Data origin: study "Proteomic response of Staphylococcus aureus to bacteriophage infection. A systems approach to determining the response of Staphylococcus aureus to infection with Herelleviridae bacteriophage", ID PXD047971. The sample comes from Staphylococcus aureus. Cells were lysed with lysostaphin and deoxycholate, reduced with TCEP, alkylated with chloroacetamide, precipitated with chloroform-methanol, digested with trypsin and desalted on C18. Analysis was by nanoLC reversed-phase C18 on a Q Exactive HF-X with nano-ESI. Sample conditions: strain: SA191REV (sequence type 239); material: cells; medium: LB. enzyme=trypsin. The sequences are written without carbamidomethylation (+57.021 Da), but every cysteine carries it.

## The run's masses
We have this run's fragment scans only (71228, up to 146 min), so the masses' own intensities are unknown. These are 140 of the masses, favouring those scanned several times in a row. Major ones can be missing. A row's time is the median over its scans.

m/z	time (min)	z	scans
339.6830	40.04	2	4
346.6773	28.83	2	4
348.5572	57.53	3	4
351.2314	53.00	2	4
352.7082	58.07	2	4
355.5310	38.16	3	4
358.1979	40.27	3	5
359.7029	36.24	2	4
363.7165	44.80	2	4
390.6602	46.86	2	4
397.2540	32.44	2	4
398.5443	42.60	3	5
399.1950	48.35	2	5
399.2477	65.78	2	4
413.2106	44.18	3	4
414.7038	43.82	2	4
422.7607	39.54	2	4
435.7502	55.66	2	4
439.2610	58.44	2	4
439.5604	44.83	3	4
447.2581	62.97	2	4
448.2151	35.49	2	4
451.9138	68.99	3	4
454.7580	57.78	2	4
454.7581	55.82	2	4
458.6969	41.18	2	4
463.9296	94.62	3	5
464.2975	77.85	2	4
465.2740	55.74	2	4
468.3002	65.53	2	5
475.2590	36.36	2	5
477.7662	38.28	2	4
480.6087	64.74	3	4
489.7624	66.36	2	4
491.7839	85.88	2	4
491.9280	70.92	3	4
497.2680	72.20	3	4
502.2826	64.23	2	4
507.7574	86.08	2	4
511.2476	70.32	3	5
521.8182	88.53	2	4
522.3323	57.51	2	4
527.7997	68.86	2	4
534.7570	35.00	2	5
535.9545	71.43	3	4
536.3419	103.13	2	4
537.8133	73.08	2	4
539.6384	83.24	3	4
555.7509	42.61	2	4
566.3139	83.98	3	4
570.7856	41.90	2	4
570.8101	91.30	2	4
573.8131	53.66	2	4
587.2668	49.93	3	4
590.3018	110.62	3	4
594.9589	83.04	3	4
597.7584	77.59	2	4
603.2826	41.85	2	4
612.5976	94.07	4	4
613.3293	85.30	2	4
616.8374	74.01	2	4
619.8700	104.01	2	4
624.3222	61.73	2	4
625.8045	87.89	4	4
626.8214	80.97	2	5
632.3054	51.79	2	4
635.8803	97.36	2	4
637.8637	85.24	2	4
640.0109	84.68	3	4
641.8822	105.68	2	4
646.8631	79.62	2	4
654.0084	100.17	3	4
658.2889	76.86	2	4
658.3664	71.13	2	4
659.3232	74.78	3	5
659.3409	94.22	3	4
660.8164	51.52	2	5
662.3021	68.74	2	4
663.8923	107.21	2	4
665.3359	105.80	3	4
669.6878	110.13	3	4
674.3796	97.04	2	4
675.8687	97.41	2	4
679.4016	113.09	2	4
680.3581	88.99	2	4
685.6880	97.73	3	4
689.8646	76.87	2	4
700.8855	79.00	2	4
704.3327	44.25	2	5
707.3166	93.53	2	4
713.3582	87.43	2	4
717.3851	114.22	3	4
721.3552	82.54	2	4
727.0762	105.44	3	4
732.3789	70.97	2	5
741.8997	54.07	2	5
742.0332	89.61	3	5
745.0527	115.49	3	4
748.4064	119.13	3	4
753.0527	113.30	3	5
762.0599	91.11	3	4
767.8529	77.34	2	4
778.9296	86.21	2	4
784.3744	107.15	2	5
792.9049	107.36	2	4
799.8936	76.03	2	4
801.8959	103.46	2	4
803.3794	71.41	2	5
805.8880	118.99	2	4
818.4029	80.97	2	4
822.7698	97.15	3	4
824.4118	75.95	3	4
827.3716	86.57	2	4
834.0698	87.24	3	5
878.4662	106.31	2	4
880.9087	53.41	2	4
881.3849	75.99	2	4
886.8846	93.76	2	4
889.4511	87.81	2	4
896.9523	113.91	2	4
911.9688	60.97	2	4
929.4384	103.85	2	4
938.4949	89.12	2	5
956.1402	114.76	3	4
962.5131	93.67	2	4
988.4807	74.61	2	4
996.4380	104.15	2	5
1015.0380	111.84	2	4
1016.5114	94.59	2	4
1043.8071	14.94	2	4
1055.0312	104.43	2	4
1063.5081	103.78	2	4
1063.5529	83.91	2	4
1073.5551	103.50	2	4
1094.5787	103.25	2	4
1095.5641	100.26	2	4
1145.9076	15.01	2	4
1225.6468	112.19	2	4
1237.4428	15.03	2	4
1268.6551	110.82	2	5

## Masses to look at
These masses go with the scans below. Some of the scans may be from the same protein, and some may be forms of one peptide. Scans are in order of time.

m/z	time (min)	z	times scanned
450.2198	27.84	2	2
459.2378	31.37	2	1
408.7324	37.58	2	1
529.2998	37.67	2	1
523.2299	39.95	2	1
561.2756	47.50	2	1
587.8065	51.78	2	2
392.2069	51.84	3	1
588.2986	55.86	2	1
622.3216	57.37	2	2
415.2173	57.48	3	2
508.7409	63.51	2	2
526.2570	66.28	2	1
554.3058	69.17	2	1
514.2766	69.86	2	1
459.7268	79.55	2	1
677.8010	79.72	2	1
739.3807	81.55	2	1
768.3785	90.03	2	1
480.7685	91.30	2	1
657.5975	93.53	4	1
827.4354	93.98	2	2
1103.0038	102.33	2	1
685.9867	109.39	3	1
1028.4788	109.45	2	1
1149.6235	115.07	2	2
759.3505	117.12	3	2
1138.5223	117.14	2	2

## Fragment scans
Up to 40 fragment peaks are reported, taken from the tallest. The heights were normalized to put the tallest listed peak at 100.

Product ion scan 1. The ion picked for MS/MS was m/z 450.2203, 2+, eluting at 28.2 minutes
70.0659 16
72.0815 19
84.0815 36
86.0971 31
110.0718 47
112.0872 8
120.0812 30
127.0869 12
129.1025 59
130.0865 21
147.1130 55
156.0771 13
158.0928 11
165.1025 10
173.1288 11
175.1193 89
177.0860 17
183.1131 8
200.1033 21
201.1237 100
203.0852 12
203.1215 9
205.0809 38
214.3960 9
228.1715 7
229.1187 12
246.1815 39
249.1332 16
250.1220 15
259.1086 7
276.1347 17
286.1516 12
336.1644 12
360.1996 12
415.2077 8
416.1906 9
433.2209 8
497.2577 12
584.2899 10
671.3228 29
Fragment ions: 175.1193 y1, 360.1996 y3, 497.2577 y4, 249.1332 y4 2+, 584.2899 y5, 671.3228 y6, 336.1644 y6 2+, 229.1187 b2, 158.0928 y1-NH3, 201.1237 a2, 86.0971 immonium L/I, 110.0718 immonium H, 112.0872 immonium R-NH3
Rank 1: DLSSHNAR (confidence 0.98)

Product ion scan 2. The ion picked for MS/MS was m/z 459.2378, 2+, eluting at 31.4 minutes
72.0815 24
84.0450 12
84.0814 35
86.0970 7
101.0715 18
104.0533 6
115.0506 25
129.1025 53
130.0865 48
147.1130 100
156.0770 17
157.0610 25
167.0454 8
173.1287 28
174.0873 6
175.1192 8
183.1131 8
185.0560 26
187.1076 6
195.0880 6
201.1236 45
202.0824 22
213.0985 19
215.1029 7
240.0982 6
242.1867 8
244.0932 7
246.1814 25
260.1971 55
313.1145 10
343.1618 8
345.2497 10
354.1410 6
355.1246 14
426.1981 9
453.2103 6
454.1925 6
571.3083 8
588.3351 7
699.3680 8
Fragment ions: 147.1130 y1, 246.1814 y2, 345.2497 y3, 588.3351 y5, 202.0824 b2, 129.1025 y1-H2O, 130.0865 y1-NH3, 571.3083 y5-NH3, 699.3680 y6-NH3, 185.0560 b2-NH3, 313.1145 b3-NH3, 174.0873 a2, 343.1618 int(QDV), 72.0815 immonium V, 84.0450 immonium Q-NH3, 84.0814 immonium K-NH3, 101.0715 immonium Q
Rank 1: SNQQDVVK (confidence 0.99)

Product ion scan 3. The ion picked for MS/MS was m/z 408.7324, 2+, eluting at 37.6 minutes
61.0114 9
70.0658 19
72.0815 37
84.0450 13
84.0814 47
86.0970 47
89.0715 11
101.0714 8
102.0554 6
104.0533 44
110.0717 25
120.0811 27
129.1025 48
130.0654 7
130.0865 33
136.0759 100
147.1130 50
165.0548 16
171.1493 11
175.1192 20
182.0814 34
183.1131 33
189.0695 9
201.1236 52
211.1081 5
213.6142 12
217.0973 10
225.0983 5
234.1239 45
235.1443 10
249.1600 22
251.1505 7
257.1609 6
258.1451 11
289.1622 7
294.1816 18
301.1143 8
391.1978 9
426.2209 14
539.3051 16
Fragment ions: 147.1130 y1, 257.1609 b2, 129.1025 y1-H2O, 130.0865 y1-NH3, 72.0815 immonium V, 84.0450 immonium E-H2O, 84.0814 immonium K-NH3, 101.0714 immonium Q, 102.0554 immonium E
Rank 1: KQAENVK (confidence 0.35)

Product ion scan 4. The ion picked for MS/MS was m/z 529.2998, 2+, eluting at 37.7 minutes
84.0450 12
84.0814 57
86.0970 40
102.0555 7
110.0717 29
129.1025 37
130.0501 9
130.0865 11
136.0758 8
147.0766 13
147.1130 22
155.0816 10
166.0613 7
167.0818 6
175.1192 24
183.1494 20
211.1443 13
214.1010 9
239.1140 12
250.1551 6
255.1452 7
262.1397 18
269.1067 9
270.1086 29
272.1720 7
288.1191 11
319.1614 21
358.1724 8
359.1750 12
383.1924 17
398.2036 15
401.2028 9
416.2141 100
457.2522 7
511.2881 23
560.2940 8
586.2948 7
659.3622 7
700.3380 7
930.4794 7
Fragment ions: no assignments
Rank 1: unknown

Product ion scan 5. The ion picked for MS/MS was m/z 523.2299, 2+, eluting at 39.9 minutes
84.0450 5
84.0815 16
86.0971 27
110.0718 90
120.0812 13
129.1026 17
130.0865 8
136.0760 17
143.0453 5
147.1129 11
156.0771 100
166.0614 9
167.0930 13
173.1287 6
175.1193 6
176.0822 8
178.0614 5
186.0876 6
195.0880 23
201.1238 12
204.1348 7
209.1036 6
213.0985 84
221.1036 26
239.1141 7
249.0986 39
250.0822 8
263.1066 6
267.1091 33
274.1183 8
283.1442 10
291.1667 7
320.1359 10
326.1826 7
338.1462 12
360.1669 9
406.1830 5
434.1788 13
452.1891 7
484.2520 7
Fragment ions: no assignments
Rank 1: no reliable match

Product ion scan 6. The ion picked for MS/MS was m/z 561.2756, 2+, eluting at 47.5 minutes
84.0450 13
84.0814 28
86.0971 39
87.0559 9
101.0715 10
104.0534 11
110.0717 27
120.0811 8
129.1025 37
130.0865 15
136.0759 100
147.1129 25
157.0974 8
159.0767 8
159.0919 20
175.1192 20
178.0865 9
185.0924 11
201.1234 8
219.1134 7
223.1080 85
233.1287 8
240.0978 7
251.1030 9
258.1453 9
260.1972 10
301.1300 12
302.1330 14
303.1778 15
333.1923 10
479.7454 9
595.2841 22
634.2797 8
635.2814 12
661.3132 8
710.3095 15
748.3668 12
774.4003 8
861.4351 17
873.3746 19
Fragment ions: 147.1129 y1, 661.3132 y5, 774.4003 y6, 861.4351 y7, 479.7454 y8 2+, 129.1025 y1-H2O, 130.0865 y1-NH3, 258.1453 y2-NH3, 233.1287 a2, 84.0450 immonium E-H2O, 84.0814 immonium K-NH3, 86.0971 immonium L/I, 101.0715 immonium Q, 136.0759 immonium Y
Rank 1: YPSLEEQQK (confidence 0.99)

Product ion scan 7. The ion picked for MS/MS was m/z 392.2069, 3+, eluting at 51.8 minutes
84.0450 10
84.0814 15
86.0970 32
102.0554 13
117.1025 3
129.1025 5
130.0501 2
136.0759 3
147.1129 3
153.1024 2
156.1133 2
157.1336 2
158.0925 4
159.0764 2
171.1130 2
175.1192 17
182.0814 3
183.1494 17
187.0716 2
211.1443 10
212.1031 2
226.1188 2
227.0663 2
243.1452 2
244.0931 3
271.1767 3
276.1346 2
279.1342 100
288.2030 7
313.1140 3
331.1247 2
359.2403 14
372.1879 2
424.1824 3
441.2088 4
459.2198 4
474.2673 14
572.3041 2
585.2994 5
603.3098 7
Fragment ions: 175.1192 y1, 288.2030 y2, 359.2403 y3, 474.2673 y4, 603.3098 y5, 243.1452 b2, 372.1879 b3, 459.2198 b4, 572.3041 b5, 158.0925 y1-NH3, 271.1767 y2-NH3, 585.2994 y5-H2O, 226.1188 b2-NH3, 441.2088 b4-H2O, 313.1140 int(NES-H2O), 331.1247 int(NES), 84.0450 immonium E-H2O, 84.0814 immonium K-NH3, 86.0970 immonium L/I, 102.0554 immonium E
Rank 1: KNESLEDALR (confidence 0.99)

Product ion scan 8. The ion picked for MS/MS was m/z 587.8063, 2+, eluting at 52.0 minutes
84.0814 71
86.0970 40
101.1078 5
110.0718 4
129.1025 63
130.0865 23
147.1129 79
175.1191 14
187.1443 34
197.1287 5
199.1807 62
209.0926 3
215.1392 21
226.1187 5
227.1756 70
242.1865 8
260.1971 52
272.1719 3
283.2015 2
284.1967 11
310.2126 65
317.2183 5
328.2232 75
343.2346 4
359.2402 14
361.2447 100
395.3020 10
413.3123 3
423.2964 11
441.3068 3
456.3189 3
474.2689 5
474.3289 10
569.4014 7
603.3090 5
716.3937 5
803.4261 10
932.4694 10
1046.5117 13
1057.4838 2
Same neutral mass as scan 7, in a different charge state and at about the same time. Recurring here: scan 7's y1, y3, y4 and y5.
Fragment ions: 175.1191 y1, 359.2402 y3, 474.2689 y4, 603.3090 y5, 716.3937 y6, 803.4261 y7, 932.4694 y8, 1046.5117 y9, 226.1187 b2-NH3, 101.1078 a1, 84.0814 immonium K-NH3, 86.0970 immonium L/I
Rank 1: KNESLEDALR (confidence 0.90)

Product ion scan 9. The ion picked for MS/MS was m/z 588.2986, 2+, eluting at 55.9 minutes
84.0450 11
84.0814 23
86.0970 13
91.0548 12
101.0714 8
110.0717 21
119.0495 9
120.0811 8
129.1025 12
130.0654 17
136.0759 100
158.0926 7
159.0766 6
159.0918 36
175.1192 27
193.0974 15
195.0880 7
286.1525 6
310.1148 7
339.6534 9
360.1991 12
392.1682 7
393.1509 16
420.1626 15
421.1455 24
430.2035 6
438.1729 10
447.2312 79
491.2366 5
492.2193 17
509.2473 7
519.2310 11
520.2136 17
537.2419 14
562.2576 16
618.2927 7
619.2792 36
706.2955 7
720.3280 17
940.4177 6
Fragment ions: 175.1192 y1, 158.0926 y1-NH3, 84.0450 immonium E-H2O, 84.0814 immonium K-NH3, 86.0970 immonium L/I
Rank 1: KN[Deamidated]ESLEDALR (confidence 0.50)

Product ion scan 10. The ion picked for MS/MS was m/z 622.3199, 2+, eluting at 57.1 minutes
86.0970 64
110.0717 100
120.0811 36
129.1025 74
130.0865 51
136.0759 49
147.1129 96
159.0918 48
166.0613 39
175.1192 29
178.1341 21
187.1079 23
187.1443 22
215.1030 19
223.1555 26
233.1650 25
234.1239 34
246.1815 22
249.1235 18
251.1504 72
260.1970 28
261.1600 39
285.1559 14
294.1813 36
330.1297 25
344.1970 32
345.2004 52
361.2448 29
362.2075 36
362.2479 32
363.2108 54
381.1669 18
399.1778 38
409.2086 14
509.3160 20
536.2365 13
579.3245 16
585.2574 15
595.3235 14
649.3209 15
Fragment ions: 147.1129 y1, 246.1815 y2, 595.3235 y4, 251.1504 b2, 649.3209 b5, 129.1025 y1-H2O, 130.0865 y1-NH3, 223.1555 a2, 399.1778 int(HNF), 536.2365 int(HNFH), 585.2574 int(NFHW), 86.0970 immonium L/I, 110.0717 immonium H, 120.0811 immonium F, 136.0759 immonium Y, 159.0918 immonium W
Rank 1: LHNFHWYVK (confidence 0.99)

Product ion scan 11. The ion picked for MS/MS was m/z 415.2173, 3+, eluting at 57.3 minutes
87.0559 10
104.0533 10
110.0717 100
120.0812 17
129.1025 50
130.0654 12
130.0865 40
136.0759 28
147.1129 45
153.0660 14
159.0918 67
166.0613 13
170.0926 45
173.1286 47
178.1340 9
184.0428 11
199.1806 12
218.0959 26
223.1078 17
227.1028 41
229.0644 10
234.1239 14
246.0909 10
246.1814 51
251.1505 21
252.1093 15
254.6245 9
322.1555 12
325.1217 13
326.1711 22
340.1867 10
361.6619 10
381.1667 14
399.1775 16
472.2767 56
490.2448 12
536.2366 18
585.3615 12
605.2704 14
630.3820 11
The same neutral mass as scan 10, in a different charge state and at about the same time. Recurring here: scan 10's b2, y1 and y2.
Fragment ions: 147.1129 y1, 246.1814 y2, 251.1505 b2, 129.1025 y1-H2O, 130.0865 y1-NH3, 399.1775 int(HNF), 536.2366 int(HNFH), 87.0559 immonium N, 110.0717 immonium H, 120.0812 immonium F, 136.0759 immonium Y, 159.0918 immonium W
Rank 1: LHNFHWYVK (confidence 0.90)

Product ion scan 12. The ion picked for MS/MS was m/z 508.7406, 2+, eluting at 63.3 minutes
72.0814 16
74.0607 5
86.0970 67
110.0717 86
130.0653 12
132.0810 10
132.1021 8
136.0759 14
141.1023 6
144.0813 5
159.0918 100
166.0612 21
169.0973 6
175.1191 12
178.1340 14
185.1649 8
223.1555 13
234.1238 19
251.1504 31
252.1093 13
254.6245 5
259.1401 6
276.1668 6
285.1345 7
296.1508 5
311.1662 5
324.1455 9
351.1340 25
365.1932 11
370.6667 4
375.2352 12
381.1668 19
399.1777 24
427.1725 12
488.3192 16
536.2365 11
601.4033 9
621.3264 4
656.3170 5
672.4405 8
Fragment ions: no assignments
Rank 1: not identified

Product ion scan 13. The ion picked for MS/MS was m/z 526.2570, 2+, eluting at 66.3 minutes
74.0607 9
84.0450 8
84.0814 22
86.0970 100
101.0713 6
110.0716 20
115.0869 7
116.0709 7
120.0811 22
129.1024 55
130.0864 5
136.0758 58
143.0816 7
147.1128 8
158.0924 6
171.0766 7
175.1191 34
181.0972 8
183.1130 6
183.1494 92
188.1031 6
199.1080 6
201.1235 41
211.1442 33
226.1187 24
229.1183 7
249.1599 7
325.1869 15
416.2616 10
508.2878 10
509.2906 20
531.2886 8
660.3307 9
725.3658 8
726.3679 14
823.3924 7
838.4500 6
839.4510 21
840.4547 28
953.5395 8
Fragment ions: 175.1191 y1, 416.2616 y3, 531.2886 y4, 660.3307 y5, 823.3924 y6, 229.1183 b2, 158.0924 y1-NH3, 201.1235 a2, 84.0450 immonium E-H2O, 86.0970 immonium L/I, 101.0713 immonium Q, 136.0758 immonium Y
Rank 1: DLYEDLQR (confidence 0.99)

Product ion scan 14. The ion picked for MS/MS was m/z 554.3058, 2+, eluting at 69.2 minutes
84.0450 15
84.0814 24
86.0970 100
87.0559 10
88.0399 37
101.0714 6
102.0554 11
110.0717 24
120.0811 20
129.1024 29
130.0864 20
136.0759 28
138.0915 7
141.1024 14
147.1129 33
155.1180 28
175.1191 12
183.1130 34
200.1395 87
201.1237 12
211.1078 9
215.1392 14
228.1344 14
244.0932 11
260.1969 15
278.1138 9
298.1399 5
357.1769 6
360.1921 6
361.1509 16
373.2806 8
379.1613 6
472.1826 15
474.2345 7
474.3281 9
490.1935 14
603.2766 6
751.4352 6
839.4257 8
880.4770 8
Fragment ions: 147.1129 y1, 260.1969 y2, 373.2806 y3, 474.3281 y4, 751.4352 y6, 880.4770 y7, 228.1344 b2, 357.1769 b3, 129.1024 y1-H2O, 130.0864 y1-NH3, 211.1078 b2-NH3, 87.0559 a1, 200.1395 a2, 215.1392 int(TL), 244.0932 int(EN), 278.1138 int(NY), 361.1509 int(NYT-H2O), 379.1613 int(NYT), 84.0450 immonium E-H2O, 84.0814 immonium K-NH3, 86.0970 immonium L/I, 102.0554 immonium E, 136.0759 immonium Y
Rank 1: NLENYTLIK (confidence 0.99)

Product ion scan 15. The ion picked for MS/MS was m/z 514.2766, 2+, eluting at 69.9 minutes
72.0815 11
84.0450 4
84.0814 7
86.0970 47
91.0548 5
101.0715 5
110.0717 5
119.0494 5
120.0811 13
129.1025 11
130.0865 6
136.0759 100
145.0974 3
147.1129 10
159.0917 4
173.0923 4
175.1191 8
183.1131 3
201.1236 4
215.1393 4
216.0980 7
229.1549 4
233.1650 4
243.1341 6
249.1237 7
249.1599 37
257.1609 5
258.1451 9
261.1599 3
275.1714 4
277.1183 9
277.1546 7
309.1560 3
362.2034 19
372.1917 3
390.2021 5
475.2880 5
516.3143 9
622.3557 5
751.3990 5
Fragment ions: 147.1129 y1, 275.1714 y2, 362.2034 y3, 475.2880 y4, 622.3557 y5, 751.3990 y6, 277.1546 b2, 129.1025 y1-H2O, 130.0865 y1-NH3, 257.1609 y2-H2O, 258.1451 y2-NH3, 249.1599 a2, 183.1131 int(IS-H2O), 201.1236 int(IS), 215.1393 int(LE-CO), 216.0980 int(SQ), 233.1650 int(FI-CO), 243.1341 int(LE), 249.1237 int(EF-CO), 261.1599 int(FI), 277.1183 int(EF), 372.1917 int(LEF-H2O), 390.2021 int(LEF), 84.0450 immonium E-H2O, 84.0814 immonium K-NH3, 86.0970 immonium L/I, 101.0715 immonium Q, 120.0811 immonium F, 136.0759 immonium Y
Rank 1: YLEFISQK (confidence 0.99)

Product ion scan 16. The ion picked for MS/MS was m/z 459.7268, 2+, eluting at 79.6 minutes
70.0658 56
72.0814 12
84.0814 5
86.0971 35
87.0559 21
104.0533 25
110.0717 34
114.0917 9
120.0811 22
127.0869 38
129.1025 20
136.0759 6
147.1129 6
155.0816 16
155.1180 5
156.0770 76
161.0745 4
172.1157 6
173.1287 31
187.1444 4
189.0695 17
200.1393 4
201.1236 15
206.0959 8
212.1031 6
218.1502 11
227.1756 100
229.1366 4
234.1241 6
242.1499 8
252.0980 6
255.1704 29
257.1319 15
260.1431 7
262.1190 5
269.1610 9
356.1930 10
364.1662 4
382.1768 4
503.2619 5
Fragment ions: 156.0770 y1, 269.1610 y2, 356.1930 y3, 503.2619 y4, 155.0816 b2, 252.0980 b3-NH3, 127.0869 a2, 173.1287 int(SL-CO), 201.1236 int(SL), 212.1031 int(PN), 234.1241 int(NF-CO), 262.1190 int(NF), 364.1662 int(FFS-H2O), 382.1768 int(FFS), 70.0658 immonium P, 86.0971 immonium L/I, 87.0559 immonium N, 110.0717 immonium H, 120.0811 immonium F
Rank 1: GPNFFSLH (confidence 0.99)

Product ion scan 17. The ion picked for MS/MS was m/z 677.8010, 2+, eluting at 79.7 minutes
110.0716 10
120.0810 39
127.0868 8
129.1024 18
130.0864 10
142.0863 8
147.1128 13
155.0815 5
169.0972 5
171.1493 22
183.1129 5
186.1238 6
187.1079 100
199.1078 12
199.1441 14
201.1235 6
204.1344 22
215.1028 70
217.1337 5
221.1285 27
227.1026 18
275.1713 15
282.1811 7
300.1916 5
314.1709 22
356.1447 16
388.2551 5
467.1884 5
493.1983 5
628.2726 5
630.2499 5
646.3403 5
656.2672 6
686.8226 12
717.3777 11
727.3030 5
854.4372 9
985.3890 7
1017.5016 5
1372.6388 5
Fragment ions: 147.1128 y1, 129.1024 y1-H2O, 130.0864 y1-NH3, 217.1337 a2, 120.0810 immonium F
Rank 1: FPGFEGEWEEK (confidence 0.60)
Further peaks fit a co-eluting peptide: DVVVTFPEEYHAEELAGK (3+, m/z 678.33): 204.1344 y2, 215.1028 b2, 275.1713 y3, 314.1709 b3, 388.2551 y4, 646.3403 y6, 717.3777 y7, 854.4372 y8, 1017.5016 y9, 1372.6388 y12

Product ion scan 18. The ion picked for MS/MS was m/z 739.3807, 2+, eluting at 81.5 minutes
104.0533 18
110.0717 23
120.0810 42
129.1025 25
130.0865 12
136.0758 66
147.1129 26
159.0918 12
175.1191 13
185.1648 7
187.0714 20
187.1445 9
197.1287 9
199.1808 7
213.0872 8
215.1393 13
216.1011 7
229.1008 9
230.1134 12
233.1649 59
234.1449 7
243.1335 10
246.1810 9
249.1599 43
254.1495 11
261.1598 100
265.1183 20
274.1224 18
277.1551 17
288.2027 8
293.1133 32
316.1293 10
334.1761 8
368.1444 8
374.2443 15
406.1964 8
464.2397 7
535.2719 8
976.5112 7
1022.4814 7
Fragment ions: 147.1129 y1, 246.1810 y2, 976.5112 y8, 129.1025 y1-H2O, 130.0865 y1-NH3, 254.1495 b3-H2O
Rank 1: GTLTECLEQSIVK (confidence 0.75)

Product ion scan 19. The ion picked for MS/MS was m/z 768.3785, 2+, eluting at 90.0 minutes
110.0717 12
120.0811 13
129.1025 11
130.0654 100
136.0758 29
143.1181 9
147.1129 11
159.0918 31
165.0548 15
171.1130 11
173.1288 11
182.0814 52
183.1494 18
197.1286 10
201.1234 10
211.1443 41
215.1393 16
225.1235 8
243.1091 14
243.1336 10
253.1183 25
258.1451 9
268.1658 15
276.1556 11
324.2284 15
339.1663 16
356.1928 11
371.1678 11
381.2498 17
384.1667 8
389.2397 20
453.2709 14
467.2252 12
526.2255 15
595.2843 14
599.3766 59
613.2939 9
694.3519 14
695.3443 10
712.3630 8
Fragment ions: 182.0814 y1, 253.1183 y2, 243.1336 b2, 613.2939 b5, 712.3630 b6, 225.1235 b2-H2O, 339.1663 b3-H2O, 467.2252 b4-H2O, 595.2843 b5-H2O, 694.3519 b6-H2O, 215.1393 a2, 356.1928 int(LNQ), 371.1678 int(NQQ), 136.0758 immonium Y, 159.0918 immonium W
Rank 1: ELNQQVANWTVAY (confidence 0.90)

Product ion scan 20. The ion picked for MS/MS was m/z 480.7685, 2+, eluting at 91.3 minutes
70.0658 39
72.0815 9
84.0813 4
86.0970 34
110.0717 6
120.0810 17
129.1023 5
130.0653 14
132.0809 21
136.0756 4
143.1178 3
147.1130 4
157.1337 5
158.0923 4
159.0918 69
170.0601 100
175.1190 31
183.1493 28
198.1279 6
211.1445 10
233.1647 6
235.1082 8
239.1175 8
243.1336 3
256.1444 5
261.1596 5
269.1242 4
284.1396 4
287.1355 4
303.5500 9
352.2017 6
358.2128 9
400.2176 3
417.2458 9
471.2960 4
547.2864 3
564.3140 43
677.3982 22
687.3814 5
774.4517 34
Fragment ions: 175.1190 y1, 417.2458 y3, 564.3140 y4, 677.3982 y5, 774.4517 y6, 284.1396 b2, 158.0923 y1-NH3, 287.1355 y2-NH3, 400.2176 y3-NH3, 547.2864 y4-NH3, 256.1444 a2, 183.1493 int(PI-CO), 211.1445 int(PI), 233.1647 int(IF-CO), 243.1336 int(LE), 261.1596 int(IF), 358.2128 int(PIF), 471.2960 int(PIFL), 70.0658 immonium P, 86.0970 immonium L/I, 120.0810 immonium F, 159.0918 immonium W
Rank 1: WPIFLER (confidence 0.99)

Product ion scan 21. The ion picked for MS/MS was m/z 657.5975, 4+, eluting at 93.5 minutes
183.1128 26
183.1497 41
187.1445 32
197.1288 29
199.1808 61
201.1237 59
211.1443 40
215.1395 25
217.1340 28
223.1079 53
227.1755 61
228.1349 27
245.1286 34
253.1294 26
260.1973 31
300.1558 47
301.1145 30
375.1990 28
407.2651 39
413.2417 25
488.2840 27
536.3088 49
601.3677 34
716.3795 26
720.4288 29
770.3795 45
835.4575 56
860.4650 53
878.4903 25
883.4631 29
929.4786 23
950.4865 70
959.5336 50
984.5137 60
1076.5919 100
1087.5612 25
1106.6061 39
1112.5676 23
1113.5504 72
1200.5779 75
Fragment ions: 770.3795 y6, 883.4631 y7, 984.5137 y8, 1112.5676 y9, 301.1145 b3
Rank 1: ANDIQGHEPLIVNLQTIDETLHR at M+1 (confidence 0.60)

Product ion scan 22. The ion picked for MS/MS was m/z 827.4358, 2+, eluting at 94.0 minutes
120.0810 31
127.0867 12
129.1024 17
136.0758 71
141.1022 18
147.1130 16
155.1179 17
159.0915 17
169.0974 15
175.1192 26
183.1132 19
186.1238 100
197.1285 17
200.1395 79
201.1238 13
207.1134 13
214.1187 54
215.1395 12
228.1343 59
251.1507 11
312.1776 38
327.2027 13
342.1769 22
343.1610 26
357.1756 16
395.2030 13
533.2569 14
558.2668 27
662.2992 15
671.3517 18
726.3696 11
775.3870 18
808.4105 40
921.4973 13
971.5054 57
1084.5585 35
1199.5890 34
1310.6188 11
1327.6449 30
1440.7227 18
Fragment ions: 147.1130 y1, 533.2569 y4, 662.2992 y5, 775.3870 y6, 971.5054 y8, 228.1343 b2, 342.1769 b3, 129.1024 y1-H2O, 200.1395 a2, 343.1610 int(NID)
Rank 1: NINIDIPVLEEQEK (confidence 0.99)

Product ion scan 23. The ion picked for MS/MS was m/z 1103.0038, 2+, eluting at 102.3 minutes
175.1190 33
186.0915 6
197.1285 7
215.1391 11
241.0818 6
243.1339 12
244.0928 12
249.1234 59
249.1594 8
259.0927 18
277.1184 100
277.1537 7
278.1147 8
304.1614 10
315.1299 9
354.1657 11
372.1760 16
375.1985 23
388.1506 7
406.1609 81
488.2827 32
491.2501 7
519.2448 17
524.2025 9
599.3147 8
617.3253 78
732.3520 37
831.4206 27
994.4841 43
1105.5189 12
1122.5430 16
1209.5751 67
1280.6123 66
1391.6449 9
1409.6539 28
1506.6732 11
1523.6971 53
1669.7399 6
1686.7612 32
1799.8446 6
Fragment ions: 175.1190 y1, 304.1614 y2, 375.1985 y3, 488.2827 y4, 617.3253 y5, 732.3520 y6, 831.4206 y7, 994.4841 y8, 1122.5430 y9, 1209.5751 y10, 1280.6123 y11, 1409.6539 y12, 1523.6971 y13, 1686.7612 y14, 1799.8446 y15, 277.1184 b2, 406.1609 b3, 519.2448 b4, 599.3147 y5-H2O, 1105.5189 y9-NH3, 1391.6449 y12-H2O, 1506.6732 y13-NH3, 1669.7399 y14-NH3, 388.1506 b3-H2O, 249.1234 a2, 491.2501 a4, 215.1391 int(EL-CO), 241.0818 int(EE-H2O), 243.1339 int(EL), 244.0928 int(NE), 249.1594 int(LY-CO), 259.0927 int(EE), 277.1537 int(LY), 278.1147 int(YN), 315.1299 int(NEA), 354.1657 int(EEL-H2O), 372.1760 int(EEL)
Rank 1: FEELYNEASQYVDELAER (confidence 0.99)

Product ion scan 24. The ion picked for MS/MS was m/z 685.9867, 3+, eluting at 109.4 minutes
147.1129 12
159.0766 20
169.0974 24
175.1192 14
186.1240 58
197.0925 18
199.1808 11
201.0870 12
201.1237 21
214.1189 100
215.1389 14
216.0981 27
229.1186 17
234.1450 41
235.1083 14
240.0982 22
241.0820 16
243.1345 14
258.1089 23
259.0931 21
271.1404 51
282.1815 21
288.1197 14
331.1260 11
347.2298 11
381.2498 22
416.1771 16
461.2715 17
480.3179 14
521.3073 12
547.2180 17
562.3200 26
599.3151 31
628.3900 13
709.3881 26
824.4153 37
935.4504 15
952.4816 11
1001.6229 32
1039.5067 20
Fragment ions: 147.1129 y1, 234.1450 y2, 347.2298 y3, 461.2715 y4, 562.3200 y5, 709.3881 y6, 824.4153 y7, 952.4816 y8, 1039.5067 y9, 159.0766 b2, 288.1197 b3, 416.1771 b4, 547.2180 b5, 935.4504 y8-NH3, 331.1260 int(SQD)
Rank 1: SAEQMVEELSQDFTNISK (confidence 0.99)

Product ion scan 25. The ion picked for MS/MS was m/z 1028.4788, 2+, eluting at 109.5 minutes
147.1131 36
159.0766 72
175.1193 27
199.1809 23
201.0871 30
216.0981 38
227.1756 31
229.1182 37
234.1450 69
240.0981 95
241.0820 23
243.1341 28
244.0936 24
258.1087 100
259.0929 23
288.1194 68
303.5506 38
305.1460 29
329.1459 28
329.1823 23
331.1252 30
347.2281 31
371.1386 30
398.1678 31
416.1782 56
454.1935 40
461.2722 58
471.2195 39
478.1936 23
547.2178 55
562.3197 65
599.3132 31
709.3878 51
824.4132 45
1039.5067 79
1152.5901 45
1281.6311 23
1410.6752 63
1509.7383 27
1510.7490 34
Same neutral mass as scan 24, at another charge and at about the same time. Recurring here: that scan's y1, y2, y3, y4, y5, y6, y7 and y9.
Fragment ions: 147.1131 y1, 234.1450 y2, 347.2281 y3, 461.2722 y4, 562.3197 y5, 709.3878 y6, 824.4132 y7, 1039.5067 y9, 1152.5901 y10, 1281.6311 y11, 1410.6752 y12, 1509.7383 y13, 159.0766 b2, 288.1194 b3, 416.1782 b4, 547.2178 b5, 398.1678 b4-H2O, 201.0871 int(AE), 216.0981 int(SQ), 229.1182 int(VE), 240.0981 int(EQ-H2O), 241.0820 int(EE-H2O), 243.1341 int(EL), 244.0936 int(QD), 258.1087 int(EQ), 259.0929 int(EE), 329.1459 int(AEQ), 329.1823 int(LSQ), 331.1252 int(SQD), 478.1936 int(SQDF), 1510.7490 y13 13C
Rank 1: SAEQMVEELSQDFTNISK (confidence 0.99)

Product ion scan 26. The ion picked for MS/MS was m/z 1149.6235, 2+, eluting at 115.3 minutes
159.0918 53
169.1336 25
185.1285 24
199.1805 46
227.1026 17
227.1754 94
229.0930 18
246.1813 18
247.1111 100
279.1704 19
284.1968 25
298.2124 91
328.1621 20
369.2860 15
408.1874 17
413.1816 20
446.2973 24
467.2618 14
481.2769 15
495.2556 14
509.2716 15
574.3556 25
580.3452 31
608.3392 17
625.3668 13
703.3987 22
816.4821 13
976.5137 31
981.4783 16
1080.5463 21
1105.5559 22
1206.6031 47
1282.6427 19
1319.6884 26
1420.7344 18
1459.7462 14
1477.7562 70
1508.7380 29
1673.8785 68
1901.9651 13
Fragment ions: 246.1813 y2, 446.2973 y4, 574.3556 y5, 703.3987 y6, 816.4821 y7, 976.5137 y8, 1105.5559 y9, 1206.6031 y10, 1319.6884 y11, 1420.7344 y12, 1477.7562 y13, 1673.8785 y15, 1901.9651 y18, 227.1754 b2, 298.2124 b3, 625.3668 b7, 1459.7462 y13-H2O, 608.3392 b7-NH3, 199.1805 a2, 185.1285 int(LA), 229.0930 int(GGN), 284.1968 int(LAV), 328.1621 int(VGGN)
Rank 1: ILAVGGNPVGTLTECLEQSIVK (confidence 0.99)

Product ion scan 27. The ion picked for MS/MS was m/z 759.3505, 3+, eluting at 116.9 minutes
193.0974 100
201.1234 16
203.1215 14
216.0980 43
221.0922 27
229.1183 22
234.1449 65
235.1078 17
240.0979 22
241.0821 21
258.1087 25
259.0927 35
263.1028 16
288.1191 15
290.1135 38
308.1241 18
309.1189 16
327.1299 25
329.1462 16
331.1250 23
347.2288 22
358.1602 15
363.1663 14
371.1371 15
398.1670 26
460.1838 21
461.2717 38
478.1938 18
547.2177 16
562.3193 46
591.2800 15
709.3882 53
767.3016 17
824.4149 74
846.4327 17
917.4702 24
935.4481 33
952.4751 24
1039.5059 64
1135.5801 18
Compared with scan 25, the neutral mass is about 220.09 Da heavier. Recurring here: scan 25's y2, y3, y4, y5, y6, y7 and y9. Shifted by that mass: that scan's b5 to 767.3016 (b7 here).
Fragment ions: 234.1449 y2, 347.2288 y3, 461.2717 y4, 562.3193 y5, 709.3882 y6, 824.4149 y7, 952.4751 y8, 1039.5059 y9, 221.0922 b2, 308.1241 b3, 767.3016 b7, 935.4481 y8-NH3, 290.1135 b3-H2O, 193.0974 a2, 201.1234 int(LS), 216.0980 int(SQ), 229.1183 int(VE), 235.1078 int(DF-CO), 240.0979 int(EQ-H2O), 241.0821 int(EE-H2O), 258.1087 int(EQ), 259.0927 int(EE), 263.1028 int(DF), 288.1191 int(SAE), 329.1462 int(AEQ), 331.1250 int(SQD), 358.1602 int(VEE), 363.1663 int(FTN), 460.1838 int(AEQM), 478.1938 int(SQDF)
Rank 1: GYSAEQMVEELSQDFTNISK (confidence 0.99)

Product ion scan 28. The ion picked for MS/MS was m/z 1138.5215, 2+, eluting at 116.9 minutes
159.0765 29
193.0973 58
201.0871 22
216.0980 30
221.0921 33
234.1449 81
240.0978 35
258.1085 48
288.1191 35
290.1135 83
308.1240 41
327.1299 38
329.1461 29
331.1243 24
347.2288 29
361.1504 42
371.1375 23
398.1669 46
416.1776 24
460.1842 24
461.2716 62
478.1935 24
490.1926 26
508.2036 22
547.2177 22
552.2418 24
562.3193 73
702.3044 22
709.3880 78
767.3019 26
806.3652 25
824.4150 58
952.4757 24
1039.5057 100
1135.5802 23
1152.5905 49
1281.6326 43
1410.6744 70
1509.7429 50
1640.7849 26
The same neutral mass as scan 27, in a different charge state and at about the same time. The peaks in common include scan 27's y2, y3, y4, y5, y6, y7, y8 and y9.
Fragment ions: 234.1449 y2, 347.2288 y3, 461.2716 y4, 562.3193 y5, 709.3880 y6, 824.4150 y7, 952.4757 y8, 1039.5057 y9, 1152.5905 y10, 1281.6326 y11, 1410.6744 y12, 1509.7429 y13, 1640.7849 y14, 221.0921 b2, 308.1240 b3, 508.2036 b5, 767.3019 b7, 290.1135 b3-H2O, 361.1504 b4-H2O, 490.1926 b5-H2O, 193.0973 a2, 159.0765 int(SA), 201.0871 int(AE), 216.0980 int(SQ), 240.0978 int(EQ-H2O), 258.1085 int(EQ), 288.1191 int(SAE), 329.1461 int(AEQ), 331.1243 int(SQD), 416.1776 int(SAEQ), 460.1842 int(AEQM), 478.1935 int(SQDF)
Rank 1: GYSAEQMVEELSQDFTNISK (confidence 0.99)

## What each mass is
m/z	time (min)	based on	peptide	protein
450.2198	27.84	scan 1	DLSSHNAR	Cytosolic protein (A0A7Z1N6A7)
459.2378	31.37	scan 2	SNQQDVVK	dps
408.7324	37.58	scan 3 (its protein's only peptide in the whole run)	KQAENVK (only a guess)	ssb-p, if the peptide is right (rests on one peptide)
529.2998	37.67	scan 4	unknown	-
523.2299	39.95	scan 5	unknown	-
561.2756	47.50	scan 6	YPSLEEQQK	Restriction endonuclease S subunit (A0A4P7P396)
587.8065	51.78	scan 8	KNESLEDALR	rpsU
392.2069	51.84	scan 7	KNESLEDALR	rpsU
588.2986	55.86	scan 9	KN[Deamidated]ESLEDALR (uncertain)	rpsU, if the peptide is right
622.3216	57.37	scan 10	LHNFHWYVK	dps
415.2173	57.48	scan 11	LHNFHWYVK	dps
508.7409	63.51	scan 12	unknown	-
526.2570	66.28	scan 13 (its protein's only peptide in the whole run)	DLYEDLQR	cca (rests on one peptide)
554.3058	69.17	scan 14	NLENYTLIK	Restriction endonuclease S subunit (A0A4P7P396)
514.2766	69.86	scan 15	YLEFISQK	Cytosolic protein (A0A7Z1N6A7)
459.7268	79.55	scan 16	GPNFFSLH	dps
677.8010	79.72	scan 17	FPGFEGEWEEK (uncertain)	Restriction endonuclease S subunit (A0A4P7P396), if the peptide is right
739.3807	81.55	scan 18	GTLTECLEQSIVK (uncertain)	dps, if the peptide is right
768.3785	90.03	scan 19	ELNQQVANWTVAY	dps
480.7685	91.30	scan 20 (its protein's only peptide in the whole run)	WPIFLER	mccA (rests on one peptide)
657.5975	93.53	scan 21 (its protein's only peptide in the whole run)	ANDIQGHEPLIVNLQTIDETLHR at M+1 (uncertain)	cca, if the peptide is right (rests on one peptide)
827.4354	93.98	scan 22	NINIDIPVLEEQEK	Restriction endonuclease S subunit (A0A4P7P396)
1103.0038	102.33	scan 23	FEELYNEASQYVDELAER	dps
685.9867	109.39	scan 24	SAEQMVEELSQDFTNISK	dps
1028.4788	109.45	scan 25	SAEQMVEELSQDFTNISK	dps
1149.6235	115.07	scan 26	ILAVGGNPVGTLTECLEQSIVK	dps
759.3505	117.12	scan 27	GYSAEQMVEELSQDFTNISK	dps
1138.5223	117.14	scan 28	GYSAEQMVEELSQDFTNISK	dps

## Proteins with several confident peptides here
- Scans 1 and 15: 2 peptides of Cytosolic protein (CV021_02730, A0A7Z1N6A7). These scans cover residues 32-39 and 41-48 of its 60 residues.
- Scans 2, 10, 11, 16, 19, 23, 24, 25, 26, 27 and 28: 8 peptides of DNA starvation/stationary phase protection protein (dps, W8TUK8). These scans cover residues 2-22, 25-41, 44-83 and 88-107 of its 147 residues. Scan 18 may belong here too.
- Scans 6, 14 and 22: 3 peptides of Restriction endonuclease S subunit (hsdS_1, A0A4P7P396). These scans cover residues 69-77, 166-174 and 355-368 of its 403 residues. Scan 17 may belong here too.